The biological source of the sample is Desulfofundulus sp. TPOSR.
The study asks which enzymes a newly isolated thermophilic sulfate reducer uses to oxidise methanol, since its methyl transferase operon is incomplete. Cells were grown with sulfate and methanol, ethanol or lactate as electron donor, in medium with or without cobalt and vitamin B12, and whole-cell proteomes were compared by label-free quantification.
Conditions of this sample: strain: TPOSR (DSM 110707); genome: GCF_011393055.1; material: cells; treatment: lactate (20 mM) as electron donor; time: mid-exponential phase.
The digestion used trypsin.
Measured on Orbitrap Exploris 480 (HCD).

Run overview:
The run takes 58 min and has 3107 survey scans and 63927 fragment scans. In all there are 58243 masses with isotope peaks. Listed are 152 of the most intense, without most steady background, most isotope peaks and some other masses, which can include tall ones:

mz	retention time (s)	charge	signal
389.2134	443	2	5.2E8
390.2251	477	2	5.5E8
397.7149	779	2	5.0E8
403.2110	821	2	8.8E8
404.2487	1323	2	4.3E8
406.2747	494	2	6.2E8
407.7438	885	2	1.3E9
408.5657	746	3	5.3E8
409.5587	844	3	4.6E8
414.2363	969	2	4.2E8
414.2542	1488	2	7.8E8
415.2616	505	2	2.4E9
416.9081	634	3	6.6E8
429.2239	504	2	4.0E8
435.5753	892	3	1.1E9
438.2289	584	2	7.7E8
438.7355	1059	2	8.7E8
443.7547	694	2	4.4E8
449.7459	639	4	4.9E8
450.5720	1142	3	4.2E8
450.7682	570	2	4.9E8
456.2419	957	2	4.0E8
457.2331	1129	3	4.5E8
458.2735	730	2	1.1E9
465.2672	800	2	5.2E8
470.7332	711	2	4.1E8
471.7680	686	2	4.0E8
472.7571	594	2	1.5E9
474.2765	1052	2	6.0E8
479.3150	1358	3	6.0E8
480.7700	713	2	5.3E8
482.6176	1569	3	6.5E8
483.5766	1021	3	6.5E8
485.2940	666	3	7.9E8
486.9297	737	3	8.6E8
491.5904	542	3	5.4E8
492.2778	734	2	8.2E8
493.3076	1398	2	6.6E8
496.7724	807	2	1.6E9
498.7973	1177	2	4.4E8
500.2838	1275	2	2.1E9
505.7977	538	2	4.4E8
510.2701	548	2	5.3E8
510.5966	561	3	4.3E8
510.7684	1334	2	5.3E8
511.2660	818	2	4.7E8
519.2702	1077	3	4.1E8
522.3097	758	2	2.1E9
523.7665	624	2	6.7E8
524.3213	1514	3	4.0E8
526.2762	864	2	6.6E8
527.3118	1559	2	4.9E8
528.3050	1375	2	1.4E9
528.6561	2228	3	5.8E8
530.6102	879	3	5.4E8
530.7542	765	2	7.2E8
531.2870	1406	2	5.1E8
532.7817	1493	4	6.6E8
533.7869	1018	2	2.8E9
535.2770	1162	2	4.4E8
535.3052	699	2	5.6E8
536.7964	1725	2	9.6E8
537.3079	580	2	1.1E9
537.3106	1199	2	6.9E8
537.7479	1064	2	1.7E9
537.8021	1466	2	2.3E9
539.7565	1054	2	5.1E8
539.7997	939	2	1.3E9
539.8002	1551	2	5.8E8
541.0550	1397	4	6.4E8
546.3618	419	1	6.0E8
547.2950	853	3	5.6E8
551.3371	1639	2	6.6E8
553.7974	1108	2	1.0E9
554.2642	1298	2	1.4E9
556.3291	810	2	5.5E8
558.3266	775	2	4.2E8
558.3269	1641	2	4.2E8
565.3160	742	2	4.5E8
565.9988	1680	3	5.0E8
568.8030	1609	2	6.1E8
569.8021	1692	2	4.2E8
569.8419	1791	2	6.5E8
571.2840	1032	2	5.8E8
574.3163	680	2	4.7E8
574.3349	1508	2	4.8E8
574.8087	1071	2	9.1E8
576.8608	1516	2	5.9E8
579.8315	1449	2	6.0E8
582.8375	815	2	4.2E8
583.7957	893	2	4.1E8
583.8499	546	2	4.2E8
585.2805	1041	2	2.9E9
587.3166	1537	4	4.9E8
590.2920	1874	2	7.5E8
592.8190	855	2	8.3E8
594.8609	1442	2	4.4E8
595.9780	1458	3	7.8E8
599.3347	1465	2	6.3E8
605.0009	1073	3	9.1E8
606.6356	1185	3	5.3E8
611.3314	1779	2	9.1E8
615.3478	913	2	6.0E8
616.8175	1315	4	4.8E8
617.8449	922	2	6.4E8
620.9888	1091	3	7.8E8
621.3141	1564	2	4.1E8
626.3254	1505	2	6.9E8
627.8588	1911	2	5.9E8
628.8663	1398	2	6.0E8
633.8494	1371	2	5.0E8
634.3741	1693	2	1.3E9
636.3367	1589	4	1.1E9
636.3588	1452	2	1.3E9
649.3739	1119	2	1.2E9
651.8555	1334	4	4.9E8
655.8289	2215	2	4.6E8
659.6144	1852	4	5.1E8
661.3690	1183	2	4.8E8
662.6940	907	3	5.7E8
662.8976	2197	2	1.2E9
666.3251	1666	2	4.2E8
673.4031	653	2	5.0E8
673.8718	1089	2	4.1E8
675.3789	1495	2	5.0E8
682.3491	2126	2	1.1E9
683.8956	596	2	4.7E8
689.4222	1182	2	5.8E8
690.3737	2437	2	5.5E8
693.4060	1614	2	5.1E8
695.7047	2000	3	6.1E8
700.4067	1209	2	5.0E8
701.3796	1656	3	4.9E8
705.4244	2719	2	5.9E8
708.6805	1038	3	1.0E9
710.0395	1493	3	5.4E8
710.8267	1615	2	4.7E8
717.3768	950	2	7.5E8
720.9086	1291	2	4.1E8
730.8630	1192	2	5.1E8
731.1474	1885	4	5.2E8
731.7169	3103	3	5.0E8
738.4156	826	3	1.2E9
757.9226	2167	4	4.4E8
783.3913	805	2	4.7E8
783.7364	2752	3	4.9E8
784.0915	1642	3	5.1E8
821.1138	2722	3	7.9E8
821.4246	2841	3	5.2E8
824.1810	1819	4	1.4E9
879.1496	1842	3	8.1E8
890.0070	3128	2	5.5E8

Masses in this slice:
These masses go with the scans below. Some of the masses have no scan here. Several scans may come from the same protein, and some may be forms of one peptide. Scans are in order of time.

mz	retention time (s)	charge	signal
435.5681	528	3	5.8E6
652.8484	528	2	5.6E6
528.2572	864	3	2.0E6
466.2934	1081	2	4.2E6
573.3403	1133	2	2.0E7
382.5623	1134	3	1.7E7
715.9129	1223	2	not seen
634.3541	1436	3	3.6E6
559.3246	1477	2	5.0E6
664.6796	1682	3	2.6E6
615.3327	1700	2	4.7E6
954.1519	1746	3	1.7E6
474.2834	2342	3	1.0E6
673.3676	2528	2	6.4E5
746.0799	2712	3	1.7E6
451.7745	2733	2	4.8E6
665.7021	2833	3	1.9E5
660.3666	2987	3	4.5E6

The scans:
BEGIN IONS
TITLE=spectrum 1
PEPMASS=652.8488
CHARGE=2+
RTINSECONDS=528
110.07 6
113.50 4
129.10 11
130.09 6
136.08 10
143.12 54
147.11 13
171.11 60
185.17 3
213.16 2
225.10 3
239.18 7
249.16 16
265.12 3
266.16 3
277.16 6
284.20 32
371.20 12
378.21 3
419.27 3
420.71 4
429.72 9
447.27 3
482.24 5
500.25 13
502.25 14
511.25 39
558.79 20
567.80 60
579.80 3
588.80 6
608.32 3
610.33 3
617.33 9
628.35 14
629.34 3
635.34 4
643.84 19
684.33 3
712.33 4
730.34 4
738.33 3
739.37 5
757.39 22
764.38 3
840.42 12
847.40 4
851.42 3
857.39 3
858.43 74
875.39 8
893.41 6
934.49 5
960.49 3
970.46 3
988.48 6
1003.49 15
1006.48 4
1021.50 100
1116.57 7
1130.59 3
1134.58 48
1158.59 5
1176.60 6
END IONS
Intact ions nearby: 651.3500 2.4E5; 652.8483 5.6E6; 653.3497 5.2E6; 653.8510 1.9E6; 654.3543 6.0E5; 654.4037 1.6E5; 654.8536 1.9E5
Peak assignments: {"y1+": 147.11, "y3+": 371.20, "y4+": 500.25, "y5+": 628.35, "y6+": 757.39, "y7+": 858.43, "y7++": 429.72, "y8++": 511.25, "y9+": 1134.58, "y9++": 567.80, "y10++": 617.33, "b2+": 171.11, "b3+": 284.20, "b4+": 447.27, "b8+": 934.49, "b10+": 1158.59, "b10++": 579.80, "y1-H2O+": 129.10, "y1-NH3+": 130.09, "y2-H2O+": 266.16, "y4-H2O+": 482.24, "y5-H2O+": 610.33, "y6-H2O+": 739.37, "y7-H2O+": 840.42, "y7-H2O++": 420.71, "y8-H2O++": 502.25, "y9-H2O+": 1116.57, "y9-H2O++": 558.79, "y10-H2O++": 608.32, "a2+": 143.12, "a4+": 419.27, "a10+": 1130.59, "precursor-H2O++": 643.84, "int VI-CO": 185.17, "int VI": 213.16, "int SH": 225.10, "int IY-CO": 249.16, "int YT": 265.12, "int IY": 277.16, "int IYT": 378.21, "imm. H": 110.07, "imm. Y": 136.08}
Best candidate: AVIYTEKESHK
Chance of being right: 0.99
From: GTPase Era (era, A0A1M6A856, Desulfofundulus thermosubterraneus)

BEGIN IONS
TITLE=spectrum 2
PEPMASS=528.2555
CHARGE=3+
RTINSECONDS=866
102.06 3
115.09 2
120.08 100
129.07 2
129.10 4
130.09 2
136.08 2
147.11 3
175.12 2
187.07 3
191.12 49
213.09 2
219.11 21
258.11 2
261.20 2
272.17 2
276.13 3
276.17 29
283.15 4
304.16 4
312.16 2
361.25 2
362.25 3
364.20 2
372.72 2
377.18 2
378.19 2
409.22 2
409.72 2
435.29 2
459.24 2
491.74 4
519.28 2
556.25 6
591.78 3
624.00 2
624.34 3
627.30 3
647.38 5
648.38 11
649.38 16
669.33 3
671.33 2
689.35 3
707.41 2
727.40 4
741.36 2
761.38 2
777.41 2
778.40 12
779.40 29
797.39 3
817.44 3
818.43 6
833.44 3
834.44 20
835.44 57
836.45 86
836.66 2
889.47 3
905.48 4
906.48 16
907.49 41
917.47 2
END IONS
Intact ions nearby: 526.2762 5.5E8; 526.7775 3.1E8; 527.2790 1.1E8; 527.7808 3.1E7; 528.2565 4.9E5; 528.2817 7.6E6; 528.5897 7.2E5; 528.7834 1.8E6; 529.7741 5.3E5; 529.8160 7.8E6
Peak assignments: no ion series assigned
Best candidate: unassigned

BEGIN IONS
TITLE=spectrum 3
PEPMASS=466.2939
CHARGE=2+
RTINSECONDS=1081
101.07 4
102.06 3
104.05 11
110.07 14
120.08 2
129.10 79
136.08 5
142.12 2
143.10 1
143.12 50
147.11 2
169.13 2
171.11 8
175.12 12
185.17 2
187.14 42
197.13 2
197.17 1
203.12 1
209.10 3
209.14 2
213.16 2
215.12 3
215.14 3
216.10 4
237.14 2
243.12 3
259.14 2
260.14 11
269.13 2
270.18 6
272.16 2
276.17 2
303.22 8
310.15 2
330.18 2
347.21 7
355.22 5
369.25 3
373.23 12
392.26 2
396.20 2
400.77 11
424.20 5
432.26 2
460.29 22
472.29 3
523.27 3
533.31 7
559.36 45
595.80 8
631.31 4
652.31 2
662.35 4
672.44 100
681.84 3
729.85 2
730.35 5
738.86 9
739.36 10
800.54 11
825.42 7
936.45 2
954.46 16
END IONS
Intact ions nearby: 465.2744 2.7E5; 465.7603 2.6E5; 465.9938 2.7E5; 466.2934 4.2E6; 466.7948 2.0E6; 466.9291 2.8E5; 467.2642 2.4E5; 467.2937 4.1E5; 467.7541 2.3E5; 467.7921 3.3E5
Peak assignments: {"y1+": 175.12, "y2+": 276.17, "y3+": 347.21, "y4+": 460.29, "y5+": 559.36, "y6+": 672.44, "y7+": 800.54, "y7++": 400.77, "b2+": 260.14, "b3+": 373.23, "b4+": 472.29, "y2-NH3+": 259.14, "y3-NH3+": 330.18, "y7-NH3++": 392.26, "b2-NH3+": 243.12, "b3-H2O+": 355.22, "int LV-CO": 185.17, "int LV": 213.16, "imm. M": 104.05}
Best candidate: MKLVLATR
Chance of being right: 0.99
From: dITP/XTP pyrophosphatase (SAMN02745219_02466, A0A1M6IZW6, Desulfofundulus thermosubterraneus)
Further peaks fit a co-eluting peptide: GITINTAHVEYETEKR, 4+, precursor 465.99. Ions: b2+ 171.11, b3+ 272.16, y2+ 303.22, y3+ 432.26, y4+ 533.31, y5+ 662.35, y6+ 825.42, y7+ 954.46

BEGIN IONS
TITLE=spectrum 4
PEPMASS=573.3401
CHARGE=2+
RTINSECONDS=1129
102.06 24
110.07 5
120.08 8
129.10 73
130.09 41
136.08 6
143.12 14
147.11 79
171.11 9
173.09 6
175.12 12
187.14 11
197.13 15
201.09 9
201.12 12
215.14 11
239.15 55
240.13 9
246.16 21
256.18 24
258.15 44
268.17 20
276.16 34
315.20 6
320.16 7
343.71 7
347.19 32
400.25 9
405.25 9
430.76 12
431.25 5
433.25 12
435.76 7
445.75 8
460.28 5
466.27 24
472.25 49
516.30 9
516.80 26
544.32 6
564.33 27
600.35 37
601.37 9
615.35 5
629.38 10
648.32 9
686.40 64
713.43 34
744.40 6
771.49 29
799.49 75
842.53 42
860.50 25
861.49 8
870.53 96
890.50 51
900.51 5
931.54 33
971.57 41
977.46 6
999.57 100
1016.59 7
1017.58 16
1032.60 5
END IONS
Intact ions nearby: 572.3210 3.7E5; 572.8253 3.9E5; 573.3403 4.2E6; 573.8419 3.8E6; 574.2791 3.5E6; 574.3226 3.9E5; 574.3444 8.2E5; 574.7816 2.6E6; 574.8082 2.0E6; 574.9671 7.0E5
Peak assignments: {"y1+": 175.12, "y2+": 246.16, "y4+": 472.25, "y5+": 600.35, "y6+": 713.43, "y7+": 860.50, "y7++": 430.76, "y8+": 931.54, "y8++": 466.27, "y9+": 1032.60, "y9++": 516.80, "b2+": 215.14, "b4+": 433.25, "b2-H2O+": 197.13, "b3-H2O+": 268.17, "a2+": 187.14, "a4+": 405.25, "precursor-H2O++": 564.33, "int TAF": 320.16, "imm. E": 102.06, "imm. F": 120.08}
Best candidate: LTAFLKPEAR
Chance of being right: 0.99
From: Chemotaxis protein MotA (SAMN02745219_02754, A0A1M6K0W3, Desulfofundulus thermosubterraneus)

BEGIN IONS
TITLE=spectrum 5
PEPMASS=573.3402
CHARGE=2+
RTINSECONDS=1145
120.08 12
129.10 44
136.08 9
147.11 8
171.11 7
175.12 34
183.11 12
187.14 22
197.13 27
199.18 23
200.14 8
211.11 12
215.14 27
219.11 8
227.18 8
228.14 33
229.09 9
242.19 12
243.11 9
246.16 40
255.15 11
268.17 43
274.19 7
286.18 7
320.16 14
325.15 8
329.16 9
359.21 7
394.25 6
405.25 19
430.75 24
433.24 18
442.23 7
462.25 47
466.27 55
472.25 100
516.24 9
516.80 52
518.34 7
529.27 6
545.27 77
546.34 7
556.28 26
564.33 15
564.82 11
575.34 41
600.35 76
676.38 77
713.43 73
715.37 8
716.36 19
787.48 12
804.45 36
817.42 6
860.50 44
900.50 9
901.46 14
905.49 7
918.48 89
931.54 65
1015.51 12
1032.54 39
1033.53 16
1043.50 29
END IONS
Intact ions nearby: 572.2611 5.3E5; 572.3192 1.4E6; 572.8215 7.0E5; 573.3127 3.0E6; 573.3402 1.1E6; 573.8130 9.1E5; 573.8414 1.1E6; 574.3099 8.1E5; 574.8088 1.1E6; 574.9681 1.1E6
The same precursor as scan 4 and at about the same time. Recurring here: scan 4's y4+, y5+, y6+, y7+, y7++, y8+, y8++ and y9++.
Peak assignments: {"y1+": 175.12, "y2+": 246.16, "y4+": 472.25, "y5+": 600.35, "y6+": 713.43, "y7+": 860.50, "y7++": 430.75, "y8+": 931.54, "y8++": 466.27, "y9++": 516.80, "b2+": 215.14, "b3+": 286.18, "b4+": 433.24, "b5+": 546.34, "b2-H2O+": 197.13, "b3-H2O+": 268.17, "a2+": 187.14, "a4+": 405.25, "a5+": 518.34, "precursor-H2O++": 564.33, "int AF": 219.11, "int LK": 242.19, "int TAF": 320.16, "imm. F": 120.08}
Best candidate: LTAFLKPEAR
Chance of being right: 0.99
From: Chemotaxis protein MotA (SAMN02745219_02754, A0A1M6K0W3, Desulfofundulus thermosubterraneus)

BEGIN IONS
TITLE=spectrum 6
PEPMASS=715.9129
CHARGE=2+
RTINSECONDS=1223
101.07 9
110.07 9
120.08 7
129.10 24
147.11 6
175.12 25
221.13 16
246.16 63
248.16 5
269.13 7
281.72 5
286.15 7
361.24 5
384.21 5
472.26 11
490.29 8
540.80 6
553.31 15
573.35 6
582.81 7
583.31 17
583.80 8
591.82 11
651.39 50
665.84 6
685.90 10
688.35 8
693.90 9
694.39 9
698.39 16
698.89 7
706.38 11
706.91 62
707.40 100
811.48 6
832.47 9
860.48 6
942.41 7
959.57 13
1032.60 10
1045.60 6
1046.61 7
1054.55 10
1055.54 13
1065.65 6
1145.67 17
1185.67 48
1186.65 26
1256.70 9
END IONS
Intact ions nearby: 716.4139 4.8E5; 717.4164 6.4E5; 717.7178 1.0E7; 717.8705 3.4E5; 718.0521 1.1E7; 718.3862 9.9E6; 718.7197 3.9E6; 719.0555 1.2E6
Relative to scan 5, this peptide measures about 285.15 Da heavier. Recurring here: scan 5's y1+, y2+, y4+ and y7+.
Peak assignments: {"y1+": 175.12, "y2+": 246.16, "y4+": 472.26, "y7+": 860.48, "y9+": 1032.60, "y10+": 1145.67, "y10++": 573.35, "y11++": 651.39, "b2+": 286.15, "b8+": 959.57, "b10+": 1185.67, "b11+": 1256.70, "y5-NH3+": 583.31, "b2-NH3+": 269.13, "b5-H2O+": 553.31, "precursor-H2O++": 706.91, "precursor-NH3++": 707.40, "imm. F": 120.08}
Best candidate: ERLTAFLKPEAR
Chance of being right: 0.99
From: Chemotaxis protein MotA (SAMN02745219_02754, A0A1M6K0W3, Desulfofundulus thermosubterraneus)

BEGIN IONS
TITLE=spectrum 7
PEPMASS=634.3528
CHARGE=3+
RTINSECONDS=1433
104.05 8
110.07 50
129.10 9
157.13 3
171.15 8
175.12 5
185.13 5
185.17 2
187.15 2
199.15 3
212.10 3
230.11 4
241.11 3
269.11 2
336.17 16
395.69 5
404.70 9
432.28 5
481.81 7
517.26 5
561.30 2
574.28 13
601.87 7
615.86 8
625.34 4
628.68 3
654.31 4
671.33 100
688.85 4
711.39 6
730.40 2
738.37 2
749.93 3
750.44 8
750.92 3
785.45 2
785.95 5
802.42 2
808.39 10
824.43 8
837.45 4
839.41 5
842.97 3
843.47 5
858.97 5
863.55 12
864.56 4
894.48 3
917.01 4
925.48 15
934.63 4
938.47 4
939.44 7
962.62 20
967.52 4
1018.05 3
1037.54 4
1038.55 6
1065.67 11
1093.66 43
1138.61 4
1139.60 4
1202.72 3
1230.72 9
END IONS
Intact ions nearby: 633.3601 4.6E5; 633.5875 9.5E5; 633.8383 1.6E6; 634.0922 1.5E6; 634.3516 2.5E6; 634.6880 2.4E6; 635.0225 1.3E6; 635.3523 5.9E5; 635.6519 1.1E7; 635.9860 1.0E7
Peak assignments: {"y1+": 175.12, "y4+": 517.26, "y5+": 574.28, "y6+": 671.33, "y6++": 336.17, "y7+": 808.39, "y7++": 404.70, "y8+": 939.44, "y13++": 688.85, "y15++": 802.42, "y16++": 858.97, "y17++": 894.48, "b2+": 185.13, "b9+": 863.55, "b9++": 432.28, "b10+": 962.62, "b10++": 481.81, "b11+": 1093.66, "b12+": 1230.72, "b12++": 615.86, "y6-NH3+": 654.31, "a2+": 157.13, "a10+": 934.63, "a11+": 1065.67, "a12+": 1202.72, "precursor-NH3+++": 628.68, "int MH-CO": 241.11, "int MH": 269.11, "imm. M": 104.05, "imm. H": 110.07}
Best candidate: LALARPGALVMHPGPMNR
Chance of being right: 0.99
From: Aspartate carbamoyltransferase (pyrB, A0A1M6BSZ0, Desulfofundulus thermosubterraneus)

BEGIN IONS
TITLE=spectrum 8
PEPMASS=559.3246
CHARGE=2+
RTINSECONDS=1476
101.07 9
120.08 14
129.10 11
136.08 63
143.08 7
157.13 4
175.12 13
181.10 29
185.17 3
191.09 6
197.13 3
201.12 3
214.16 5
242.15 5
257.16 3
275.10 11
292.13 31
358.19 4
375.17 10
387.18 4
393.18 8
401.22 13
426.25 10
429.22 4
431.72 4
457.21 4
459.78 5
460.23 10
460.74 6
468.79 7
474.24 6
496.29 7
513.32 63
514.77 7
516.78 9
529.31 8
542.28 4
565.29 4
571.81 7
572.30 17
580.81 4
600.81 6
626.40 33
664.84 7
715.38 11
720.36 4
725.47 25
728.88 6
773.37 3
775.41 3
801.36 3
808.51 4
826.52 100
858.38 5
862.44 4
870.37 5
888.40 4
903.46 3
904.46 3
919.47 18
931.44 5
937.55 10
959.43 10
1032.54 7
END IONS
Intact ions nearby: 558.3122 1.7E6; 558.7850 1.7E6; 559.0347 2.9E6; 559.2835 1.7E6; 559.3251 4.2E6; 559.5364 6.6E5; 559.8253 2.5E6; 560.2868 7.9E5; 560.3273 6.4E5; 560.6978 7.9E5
Peak assignments: {"y1+": 175.12, "y5+": 513.32, "y5++": 257.16, "y6+": 626.40, "y7+": 725.47, "y8+": 826.52, "b2+": 292.13, "b3+": 393.18, "y5-NH3+": 496.29, "y8-H2O+": 808.51, "y9-NH3+": 937.55, "y9-H2O++": 468.79, "b2-NH3+": 275.10, "b3-H2O+": 375.17, "b4-H2O+": 474.24, "int TV": 201.12, "int AGI": 242.15, "imm. Q": 101.07, "imm. Y": 136.08}
Best candidate: YQTVIPAGIR
Chance of being right: 0.99
From: Looped-hinge helix DNA binding domain-containing protein, AbrB family (SAMN02745219_00239, A0A1M6AQT2, Desulfofundulus thermosubterraneus)

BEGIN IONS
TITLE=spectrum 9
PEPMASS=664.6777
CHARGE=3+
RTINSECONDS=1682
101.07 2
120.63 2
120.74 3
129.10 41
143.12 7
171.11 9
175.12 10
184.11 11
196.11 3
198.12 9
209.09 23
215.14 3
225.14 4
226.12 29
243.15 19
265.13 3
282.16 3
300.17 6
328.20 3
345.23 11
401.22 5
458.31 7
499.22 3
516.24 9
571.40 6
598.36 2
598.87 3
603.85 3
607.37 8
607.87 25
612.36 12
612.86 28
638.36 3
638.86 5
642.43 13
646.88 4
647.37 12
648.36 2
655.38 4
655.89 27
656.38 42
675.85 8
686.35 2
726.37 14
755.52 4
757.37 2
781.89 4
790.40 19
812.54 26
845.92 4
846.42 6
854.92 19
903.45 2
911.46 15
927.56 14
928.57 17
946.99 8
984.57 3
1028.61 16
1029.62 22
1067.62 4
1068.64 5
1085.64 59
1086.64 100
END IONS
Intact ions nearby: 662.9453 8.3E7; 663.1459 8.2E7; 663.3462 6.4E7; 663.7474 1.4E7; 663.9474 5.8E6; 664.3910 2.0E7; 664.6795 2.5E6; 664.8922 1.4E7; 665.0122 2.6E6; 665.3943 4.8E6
Peak assignments: {"y1+": 175.12, "y11++": 675.85, "y12++": 726.37, "y13++": 790.40, "y14++": 854.92, "y15++": 911.46, "y16++": 946.99, "b2+": 171.11, "y13-NH3++": 781.89, "y14-H2O++": 845.92, "a2+": 143.12, "imm. Q": 101.07, "y14-H2O++ M+1": 846.42}
Best candidate: VALEQTGNILENYSRER
Chance of being right: 0.90
From: NADH-quinone oxidoreductase subunit E (SAMN02745219_01616, A0A1M6G3Y3, Desulfofundulus thermosubterraneus)
Further peaks fit a co-eluting peptide: NKGTDGLALIGIR, 2+, precursor 664.39. Ions: b2+ 243.15, b3+ 300.17, y3+ 345.23, b4+ 401.22, y4+ 458.31, b5+ 516.24, y5+ 571.40, y6+ 642.43, b7+ 686.35, y7+ 755.52, y8+ 812.54, y9+ 927.56, y10+ 1028.61, y11+ 1085.64

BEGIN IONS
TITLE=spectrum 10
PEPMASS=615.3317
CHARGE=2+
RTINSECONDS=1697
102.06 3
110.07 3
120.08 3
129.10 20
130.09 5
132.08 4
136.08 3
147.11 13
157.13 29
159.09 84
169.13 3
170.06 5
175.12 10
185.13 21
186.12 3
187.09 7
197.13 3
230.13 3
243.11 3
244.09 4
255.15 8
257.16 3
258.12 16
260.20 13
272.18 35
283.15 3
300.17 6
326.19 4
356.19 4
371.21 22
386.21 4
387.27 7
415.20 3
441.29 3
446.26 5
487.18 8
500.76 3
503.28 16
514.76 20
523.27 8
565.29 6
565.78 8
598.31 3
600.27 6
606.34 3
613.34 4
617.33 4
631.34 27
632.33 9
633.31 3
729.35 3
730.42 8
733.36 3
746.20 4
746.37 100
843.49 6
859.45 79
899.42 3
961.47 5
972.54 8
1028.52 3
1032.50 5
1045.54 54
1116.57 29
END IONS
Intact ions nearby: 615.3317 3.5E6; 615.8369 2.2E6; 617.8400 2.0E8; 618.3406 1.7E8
Peak assignments: {"y1+": 147.11, "y2+": 260.20, "y4+": 446.26, "y5+": 503.28, "y6+": 631.34, "y7+": 746.37, "y8+": 859.45, "y9+": 1045.54, "y9++": 523.27, "y10+": 1116.57, "b2+": 185.13, "b3+": 371.21, "y1-H2O+": 129.10, "y1-NH3+": 130.09, "y6-H2O+": 613.34, "y7-NH3+": 729.35, "y9-NH3+": 1028.52, "y9-NH3++": 514.76, "a2+": 157.13, "int AW-CO": 230.13, "int QGG": 243.11, "int DQ": 244.09, "int AW": 258.12, "int WI-CO": 272.18, "int WI": 300.17, "int WID": 415.20, "imm. E": 102.06, "imm. W": 159.09}
Best candidate: IAWIDQGGEIK
Chance of being right: 0.99
From: Looped-hinge helix DNA binding domain-containing protein, AbrB family (SAMN02745219_00239, A0A1M6AQT2, Desulfofundulus thermosubterraneus)

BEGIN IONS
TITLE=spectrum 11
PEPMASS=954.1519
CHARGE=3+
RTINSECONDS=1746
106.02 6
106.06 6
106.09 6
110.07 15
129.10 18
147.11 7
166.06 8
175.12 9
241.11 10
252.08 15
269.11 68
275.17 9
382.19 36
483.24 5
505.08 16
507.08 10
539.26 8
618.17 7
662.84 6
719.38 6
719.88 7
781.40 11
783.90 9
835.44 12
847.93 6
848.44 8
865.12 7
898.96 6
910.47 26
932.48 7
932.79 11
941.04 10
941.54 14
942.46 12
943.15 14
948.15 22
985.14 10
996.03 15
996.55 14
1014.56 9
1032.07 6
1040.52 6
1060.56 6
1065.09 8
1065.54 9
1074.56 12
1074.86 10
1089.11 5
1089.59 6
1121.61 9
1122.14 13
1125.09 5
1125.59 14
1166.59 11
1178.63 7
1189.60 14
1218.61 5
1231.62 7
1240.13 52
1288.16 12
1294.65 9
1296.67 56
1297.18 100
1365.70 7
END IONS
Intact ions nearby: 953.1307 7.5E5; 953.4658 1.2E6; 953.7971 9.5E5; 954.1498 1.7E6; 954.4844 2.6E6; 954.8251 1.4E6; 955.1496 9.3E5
Peak assignments: {"y1+": 175.12, "y4+": 539.26, "y6+": 781.40, "y9+": 1065.54, "y10+": 1166.59, "y11+": 1294.65, "y17++": 996.03, "y18++": 1060.56, "y19++": 1125.09, "y20++": 1189.60, "y21++": 1240.13, "y22++": 1296.67, "y23+++": 910.47, "b2+": 269.11, "b3+": 382.19, "b4+": 483.24, "b11++": 662.84, "b12++": 719.38, "b13++": 783.90, "b14++": 847.93, "b18++": 1040.52, "b21++": 1218.61, "y21-NH3++": 1231.62, "y22-NH3++": 1288.16, "a2+": 241.11, "precursor-H2O+++": 948.15, "imm. H": 110.07, "b12++ M+1": 719.88, "b14++ M+1": 848.44, "y19++ M+1": 1125.59, "y22++ M+1": 1297.18}
Best candidate: MHLTEEEKRVALEQTGNILENYSR
Chance of being right: 0.99
From: NADH-quinone oxidoreductase subunit E (SAMN02745219_01616, A0A1M6G3Y3, Desulfofundulus thermosubterraneus)

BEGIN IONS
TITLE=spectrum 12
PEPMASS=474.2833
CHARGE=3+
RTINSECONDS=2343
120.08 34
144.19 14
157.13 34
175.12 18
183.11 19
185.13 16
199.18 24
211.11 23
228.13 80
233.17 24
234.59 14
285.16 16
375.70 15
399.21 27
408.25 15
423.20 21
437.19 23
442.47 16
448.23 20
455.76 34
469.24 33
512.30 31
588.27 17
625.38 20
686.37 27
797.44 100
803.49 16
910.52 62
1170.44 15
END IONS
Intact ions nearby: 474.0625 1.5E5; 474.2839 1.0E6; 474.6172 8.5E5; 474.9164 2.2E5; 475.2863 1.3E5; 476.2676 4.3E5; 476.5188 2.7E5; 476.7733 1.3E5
Peak assignments: {"y1+": 175.12, "y3+": 399.21, "y4+": 512.30, "y5+": 625.38, "y7+": 797.44, "y8+": 910.52, "y8++": 455.76, "b2+": 228.13, "b2-NH3+": 211.11, "int AI-CO": 157.13, "int AI": 185.13, "int NVA": 285.16}
Best candidate: LNVAIIGDILHSR
Chance of being right: 0.99
From: Aspartate carbamoyltransferase (pyrB, A0A1M6BSZ0, Desulfofundulus thermosubterraneus)

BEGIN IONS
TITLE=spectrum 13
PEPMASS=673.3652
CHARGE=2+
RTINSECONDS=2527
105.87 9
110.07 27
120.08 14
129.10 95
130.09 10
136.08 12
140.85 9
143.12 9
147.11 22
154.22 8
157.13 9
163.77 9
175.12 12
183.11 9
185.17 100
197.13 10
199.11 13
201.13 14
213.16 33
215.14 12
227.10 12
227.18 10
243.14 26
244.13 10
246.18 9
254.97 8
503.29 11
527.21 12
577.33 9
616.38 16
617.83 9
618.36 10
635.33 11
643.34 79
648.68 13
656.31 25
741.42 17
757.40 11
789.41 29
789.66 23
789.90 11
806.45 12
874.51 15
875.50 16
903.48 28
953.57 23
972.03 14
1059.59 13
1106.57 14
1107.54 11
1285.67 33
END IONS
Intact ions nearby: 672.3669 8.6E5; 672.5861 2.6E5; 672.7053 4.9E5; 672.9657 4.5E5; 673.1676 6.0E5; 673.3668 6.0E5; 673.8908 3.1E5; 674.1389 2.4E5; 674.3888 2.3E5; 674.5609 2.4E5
Peak assignments: no ion series assigned
Best candidate: no peptide assigned

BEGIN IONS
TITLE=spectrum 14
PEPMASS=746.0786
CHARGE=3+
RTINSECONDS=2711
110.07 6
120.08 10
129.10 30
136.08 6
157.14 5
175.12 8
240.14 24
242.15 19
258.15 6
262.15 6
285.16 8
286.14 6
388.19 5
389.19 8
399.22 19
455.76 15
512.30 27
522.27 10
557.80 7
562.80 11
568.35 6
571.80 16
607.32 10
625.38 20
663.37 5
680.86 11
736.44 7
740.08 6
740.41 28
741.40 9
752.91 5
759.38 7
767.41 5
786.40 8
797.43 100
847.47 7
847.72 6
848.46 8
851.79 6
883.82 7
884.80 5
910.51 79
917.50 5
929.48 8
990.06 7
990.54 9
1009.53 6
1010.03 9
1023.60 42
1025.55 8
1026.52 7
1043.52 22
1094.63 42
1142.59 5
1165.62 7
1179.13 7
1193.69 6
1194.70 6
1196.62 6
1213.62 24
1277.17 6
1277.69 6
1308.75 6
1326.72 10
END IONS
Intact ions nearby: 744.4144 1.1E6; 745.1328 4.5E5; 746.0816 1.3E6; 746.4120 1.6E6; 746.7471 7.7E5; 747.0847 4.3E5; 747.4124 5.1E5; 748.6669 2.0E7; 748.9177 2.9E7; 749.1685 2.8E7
Relative to scan 12, this peptide measures about 815.39 Da heavier. The peaks in common include scan 12's y1+, y3+, y4+, y5+, y7+, y8+ and y8++. Shifted by that mass: scan 12's b2+ to 1043.52 (b10+ here).
Peak assignments: {"y1+": 175.12, "y2+": 262.15, "y3+": 399.22, "y4+": 512.30, "y5+": 625.38, "y6+": 740.41, "y7+": 797.43, "y8+": 910.51, "y8++": 455.76, "y9+": 1023.60, "y10+": 1094.63, "y11+": 1193.69, "y19++": 990.06, "b2+": 258.15, "b3+": 389.19, "b7+": 759.38, "b9+": 929.48, "b10+": 1043.52, "b10++": 522.27, "b11+": 1142.59, "b11++": 571.80, "b12+": 1213.62, "b12++": 607.32, "b13+": 1326.72, "b2-H2O+": 240.14, "b11-H2O++": 562.80, "b12-NH3+": 1196.62, "precursor-H2O+++": 740.08, "int LAG": 242.15, "int GLN": 285.16, "int IGD": 286.14, "imm. H": 110.07, "y11+ M+1": 1194.70}
Best candidate: EKMGQ[+0.9840]LAGLNVAIIGDILHSR
Chance of being right: 0.85
From: Aspartate carbamoyltransferase (pyrB, A0A1M6BSZ0, Desulfofundulus thermosubterraneus)

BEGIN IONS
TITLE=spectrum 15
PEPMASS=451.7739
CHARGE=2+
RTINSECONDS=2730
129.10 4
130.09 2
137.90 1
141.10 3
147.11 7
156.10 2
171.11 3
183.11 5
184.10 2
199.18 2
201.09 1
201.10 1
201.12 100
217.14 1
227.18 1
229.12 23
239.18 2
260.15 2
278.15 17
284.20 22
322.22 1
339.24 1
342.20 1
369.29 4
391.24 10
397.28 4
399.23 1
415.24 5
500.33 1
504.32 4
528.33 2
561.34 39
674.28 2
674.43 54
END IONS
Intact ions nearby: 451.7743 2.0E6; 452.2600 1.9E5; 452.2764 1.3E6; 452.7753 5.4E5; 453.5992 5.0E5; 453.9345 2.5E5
Peak assignments: {"y1+": 147.11, "y2+": 278.15, "y3+": 391.24, "y4+": 504.32, "y5+": 561.34, "y6+": 674.43, "b2+": 229.12, "b3+": 342.20, "b4+": 399.23, "y1-H2O+": 129.10, "y1-NH3+": 130.09, "y2-H2O+": 260.15, "a2+": 201.12, "int LG": 171.11, "int LL-CO": 199.18, "int LL": 227.18, "int LLG": 284.20, "int LLGL": 397.28, "int GLLM": 415.24}
Best candidate: DLLGLLMK
Chance of being right: 0.99
From: Looped-hinge helix DNA binding domain-containing protein, AbrB family (SAMN02745219_00239, A0A1M6AQT2, Desulfofundulus thermosubterraneus)

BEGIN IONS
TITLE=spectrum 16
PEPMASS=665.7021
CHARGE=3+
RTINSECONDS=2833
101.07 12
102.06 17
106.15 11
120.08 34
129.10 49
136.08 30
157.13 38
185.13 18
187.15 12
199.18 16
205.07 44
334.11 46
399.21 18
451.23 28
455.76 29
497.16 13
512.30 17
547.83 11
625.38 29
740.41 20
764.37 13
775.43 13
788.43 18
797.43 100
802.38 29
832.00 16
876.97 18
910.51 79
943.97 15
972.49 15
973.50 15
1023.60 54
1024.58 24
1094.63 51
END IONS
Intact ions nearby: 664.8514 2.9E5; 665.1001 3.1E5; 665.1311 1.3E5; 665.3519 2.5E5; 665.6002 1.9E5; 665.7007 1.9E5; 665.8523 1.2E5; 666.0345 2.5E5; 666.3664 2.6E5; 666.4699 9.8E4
Compared with scan 14, the neutral mass is about 241.13 Da lighter. Shared peaks include scan 14's y4+, y5+, y6+, y7+, y8+, y8++, y9+ and y10+. Moved by the same mass: scan 14's b10+ to 802.38 (b8+ here), b12+ to 972.49 (b10+ here).
Peak assignments: {"y3+": 399.21, "y4+": 512.30, "y5+": 625.38, "y6+": 740.41, "y7+": 797.43, "y8+": 910.51, "y8++": 455.76, "y9+": 1023.60, "y10+": 1094.63, "y10++": 547.83, "b2+": 205.07, "b3+": 334.11, "b8+": 802.38, "b10+": 972.49, "int LA-CO": 157.13, "int LA": 185.13}
Best candidate: M[+15.9949]GQ[+0.9840]LAGLNVAIIGDILHSR
Chance of being right: 0.55
Not ruled out: M[+15.9949]GQLAGLN[+0.9840]VAIIGDILHSR [0.30]
From: Aspartate carbamoyltransferase (pyrB, A0A1M6BSZ0, Desulfofundulus thermosubterraneus)

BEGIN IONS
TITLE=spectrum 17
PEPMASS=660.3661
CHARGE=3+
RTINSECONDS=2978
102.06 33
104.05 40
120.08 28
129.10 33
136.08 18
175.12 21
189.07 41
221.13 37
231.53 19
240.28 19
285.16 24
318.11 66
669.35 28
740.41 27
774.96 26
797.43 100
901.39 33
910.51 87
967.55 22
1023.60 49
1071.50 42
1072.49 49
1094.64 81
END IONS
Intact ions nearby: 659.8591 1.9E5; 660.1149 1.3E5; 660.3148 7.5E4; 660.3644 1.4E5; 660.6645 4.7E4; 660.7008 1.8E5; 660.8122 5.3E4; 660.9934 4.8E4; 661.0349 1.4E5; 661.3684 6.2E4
Against scan 14, the neutral mass is about 257.14 Da lighter. The peaks in common include scan 14's y1+, y6+, y7+, y8+, y9+ and y10+.
Peak assignments: {"y1+": 175.12, "y6+": 740.41, "y7+": 797.43, "y8+": 910.51, "y9+": 1023.60, "y10+": 1094.64, "y15++": 774.96, "b2+": 189.07, "b3+": 318.11, "int GLN": 285.16, "imm. M": 104.05}
Best candidate: MGQ[+0.9840]LAGLNVAIIGDILHSR
Chance of being right: 0.90
From: Aspartate carbamoyltransferase (pyrB, A0A1M6BSZ0, Desulfofundulus thermosubterraneus)

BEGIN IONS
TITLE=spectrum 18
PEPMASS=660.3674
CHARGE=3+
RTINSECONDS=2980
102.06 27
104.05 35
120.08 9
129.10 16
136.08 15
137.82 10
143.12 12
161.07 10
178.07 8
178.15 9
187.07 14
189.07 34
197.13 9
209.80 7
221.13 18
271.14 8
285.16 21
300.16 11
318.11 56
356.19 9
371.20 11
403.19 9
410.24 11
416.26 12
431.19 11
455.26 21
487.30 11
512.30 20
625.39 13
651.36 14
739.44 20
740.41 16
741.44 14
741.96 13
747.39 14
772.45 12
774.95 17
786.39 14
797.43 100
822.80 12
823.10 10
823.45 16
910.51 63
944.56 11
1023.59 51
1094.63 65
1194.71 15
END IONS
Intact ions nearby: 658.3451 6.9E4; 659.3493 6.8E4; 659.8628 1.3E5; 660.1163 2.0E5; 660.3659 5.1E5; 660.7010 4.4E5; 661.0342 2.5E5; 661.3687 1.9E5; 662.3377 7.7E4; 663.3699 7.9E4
The same precursor as scan 17 and at about the same time. The peaks in common include that scan's b2+, b3+, y6+, y7+, y8+, y9+, y10+ and y15++.
Peak assignments: {"y4+": 512.30, "y5+": 625.39, "y6+": 740.41, "y7+": 797.43, "y8+": 910.51, "y9+": 1023.59, "y10+": 1094.63, "y14++": 739.44, "y15++": 774.95, "b2+": 189.07, "b3+": 318.11, "b4+": 431.19, "b8+": 786.39, "a2+": 161.07, "int GQ[+0.9840]": 187.07, "int GLN": 285.16, "int GQ[+0.9840]L": 300.16, "int AGLN": 356.19, "int GQ[+0.9840]LA": 371.20, "imm. M": 104.05}
Best candidate: MGQ[+0.9840]LAGLNVAIIGDILHSR
Chance of being right: 0.98
From: Aspartate carbamoyltransferase (pyrB, A0A1M6BSZ0, Desulfofundulus thermosubterraneus)

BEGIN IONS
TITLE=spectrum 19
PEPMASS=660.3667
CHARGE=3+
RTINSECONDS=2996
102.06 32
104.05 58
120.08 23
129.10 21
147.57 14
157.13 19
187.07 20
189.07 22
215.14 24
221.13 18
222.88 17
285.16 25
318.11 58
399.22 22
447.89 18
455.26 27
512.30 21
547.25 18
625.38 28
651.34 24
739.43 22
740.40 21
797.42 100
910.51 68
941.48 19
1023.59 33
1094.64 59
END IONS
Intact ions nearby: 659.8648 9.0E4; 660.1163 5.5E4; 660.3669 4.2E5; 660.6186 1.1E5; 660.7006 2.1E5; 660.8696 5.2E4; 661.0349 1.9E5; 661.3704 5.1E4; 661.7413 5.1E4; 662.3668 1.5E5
The same precursor as scan 17 and at about the same time. Shared peaks include scan 17's b2+, b3+, y6+, y7+, y8+, y9+ and y10+.
Peak assignments: {"y3+": 399.22, "y4+": 512.30, "y5+": 625.38, "y6+": 740.40, "y7+": 797.42, "y8+": 910.51, "y9+": 1023.59, "y10+": 1094.64, "y14++": 739.43, "b2+": 189.07, "b3+": 318.11, "int GQ[+0.9840]": 187.07, "int GLN": 285.16, "imm. M": 104.05}
Best candidate: MGQ[+0.9840]LAGLNVAIIGDILHSR
Chance of being right: 0.90
From: Aspartate carbamoyltransferase (pyrB, A0A1M6BSZ0, Desulfofundulus thermosubterraneus)

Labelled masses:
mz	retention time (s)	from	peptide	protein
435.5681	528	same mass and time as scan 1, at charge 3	AVIYTEKESHK	era
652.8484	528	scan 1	AVIYTEKESHK	era
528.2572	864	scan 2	no label	-
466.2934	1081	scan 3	MKLVLATR	dITP/XTP pyrophosphatase (A0A1M6IZW6)
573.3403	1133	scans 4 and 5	LTAFLKPEAR	Chemotaxis protein MotA (A0A1M6K0W3)
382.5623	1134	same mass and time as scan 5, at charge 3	LTAFLKPEAR	Chemotaxis protein MotA (A0A1M6K0W3)
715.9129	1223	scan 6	ERLTAFLKPEAR	Chemotaxis protein MotA (A0A1M6K0W3)
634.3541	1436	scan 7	LALARPGALVMHPGPMNR	pyrB
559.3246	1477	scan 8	YQTVIPAGIR	Looped-hinge helix DNA binding domain-containing protein, AbrB family (A0A1M6AQT2)
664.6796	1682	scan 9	VALEQTGNILENYSRER	NADH-quinone oxidoreductase subunit E (A0A1M6G3Y3)
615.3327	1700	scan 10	IAWIDQGGEIK	Looped-hinge helix DNA binding domain-containing protein, AbrB family (A0A1M6AQT2)
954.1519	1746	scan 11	MHLTEEEKRVALEQTGNILENYSR	NADH-quinone oxidoreductase subunit E (A0A1M6G3Y3)
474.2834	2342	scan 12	LNVAIIGDILHSR	pyrB
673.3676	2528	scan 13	no label	-
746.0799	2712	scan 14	EKMGQ[+0.9840]LAGLNVAIIGDILHSR	pyrB
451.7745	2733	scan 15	DLLGLLMK	Looped-hinge helix DNA binding domain-containing protein, AbrB family (A0A1M6AQT2)
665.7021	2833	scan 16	M[+15.9949]GQ[+0.9840]LAGLNVAIIGDILHSR (site uncertain)	pyrB
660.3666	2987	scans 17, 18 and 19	MGQ[+0.9840]LAGLNVAIIGDILHSR	pyrB

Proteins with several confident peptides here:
- Scans 4, 5 and 6: 2 peptides of Chemotaxis protein MotA (SAMN02745219_02754, A0A1M6K0W3, Desulfofundulus thermosubterraneus). These scans cover residues 238-249 of its 259 residues.
- Scans 7, 12, 14, 16, 17, 18 and 19: 4 peptides of Aspartate carbamoyltransferase (pyrB, A0A1M6BSZ0, Desulfofundulus thermosubterraneus). These scans cover residues 150-170 and 252-269 of its 311 residues.
- Scans 8, 10 and 15: 3 peptides of Looped-hinge helix DNA binding domain-containing protein, AbrB family (SAMN02745219_00239, A0A1M6AQT2, Desulfofundulus thermosubterraneus). These scans cover residues 15-24, 35-45 and 65-72 of its 82 residues.
- Scans 9 and 11: 2 peptides of NADH-quinone oxidoreductase subunit E (SAMN02745219_01616, A0A1M6G3Y3, Desulfofundulus thermosubterraneus). These scans cover residues 1-26 of its 176 residues.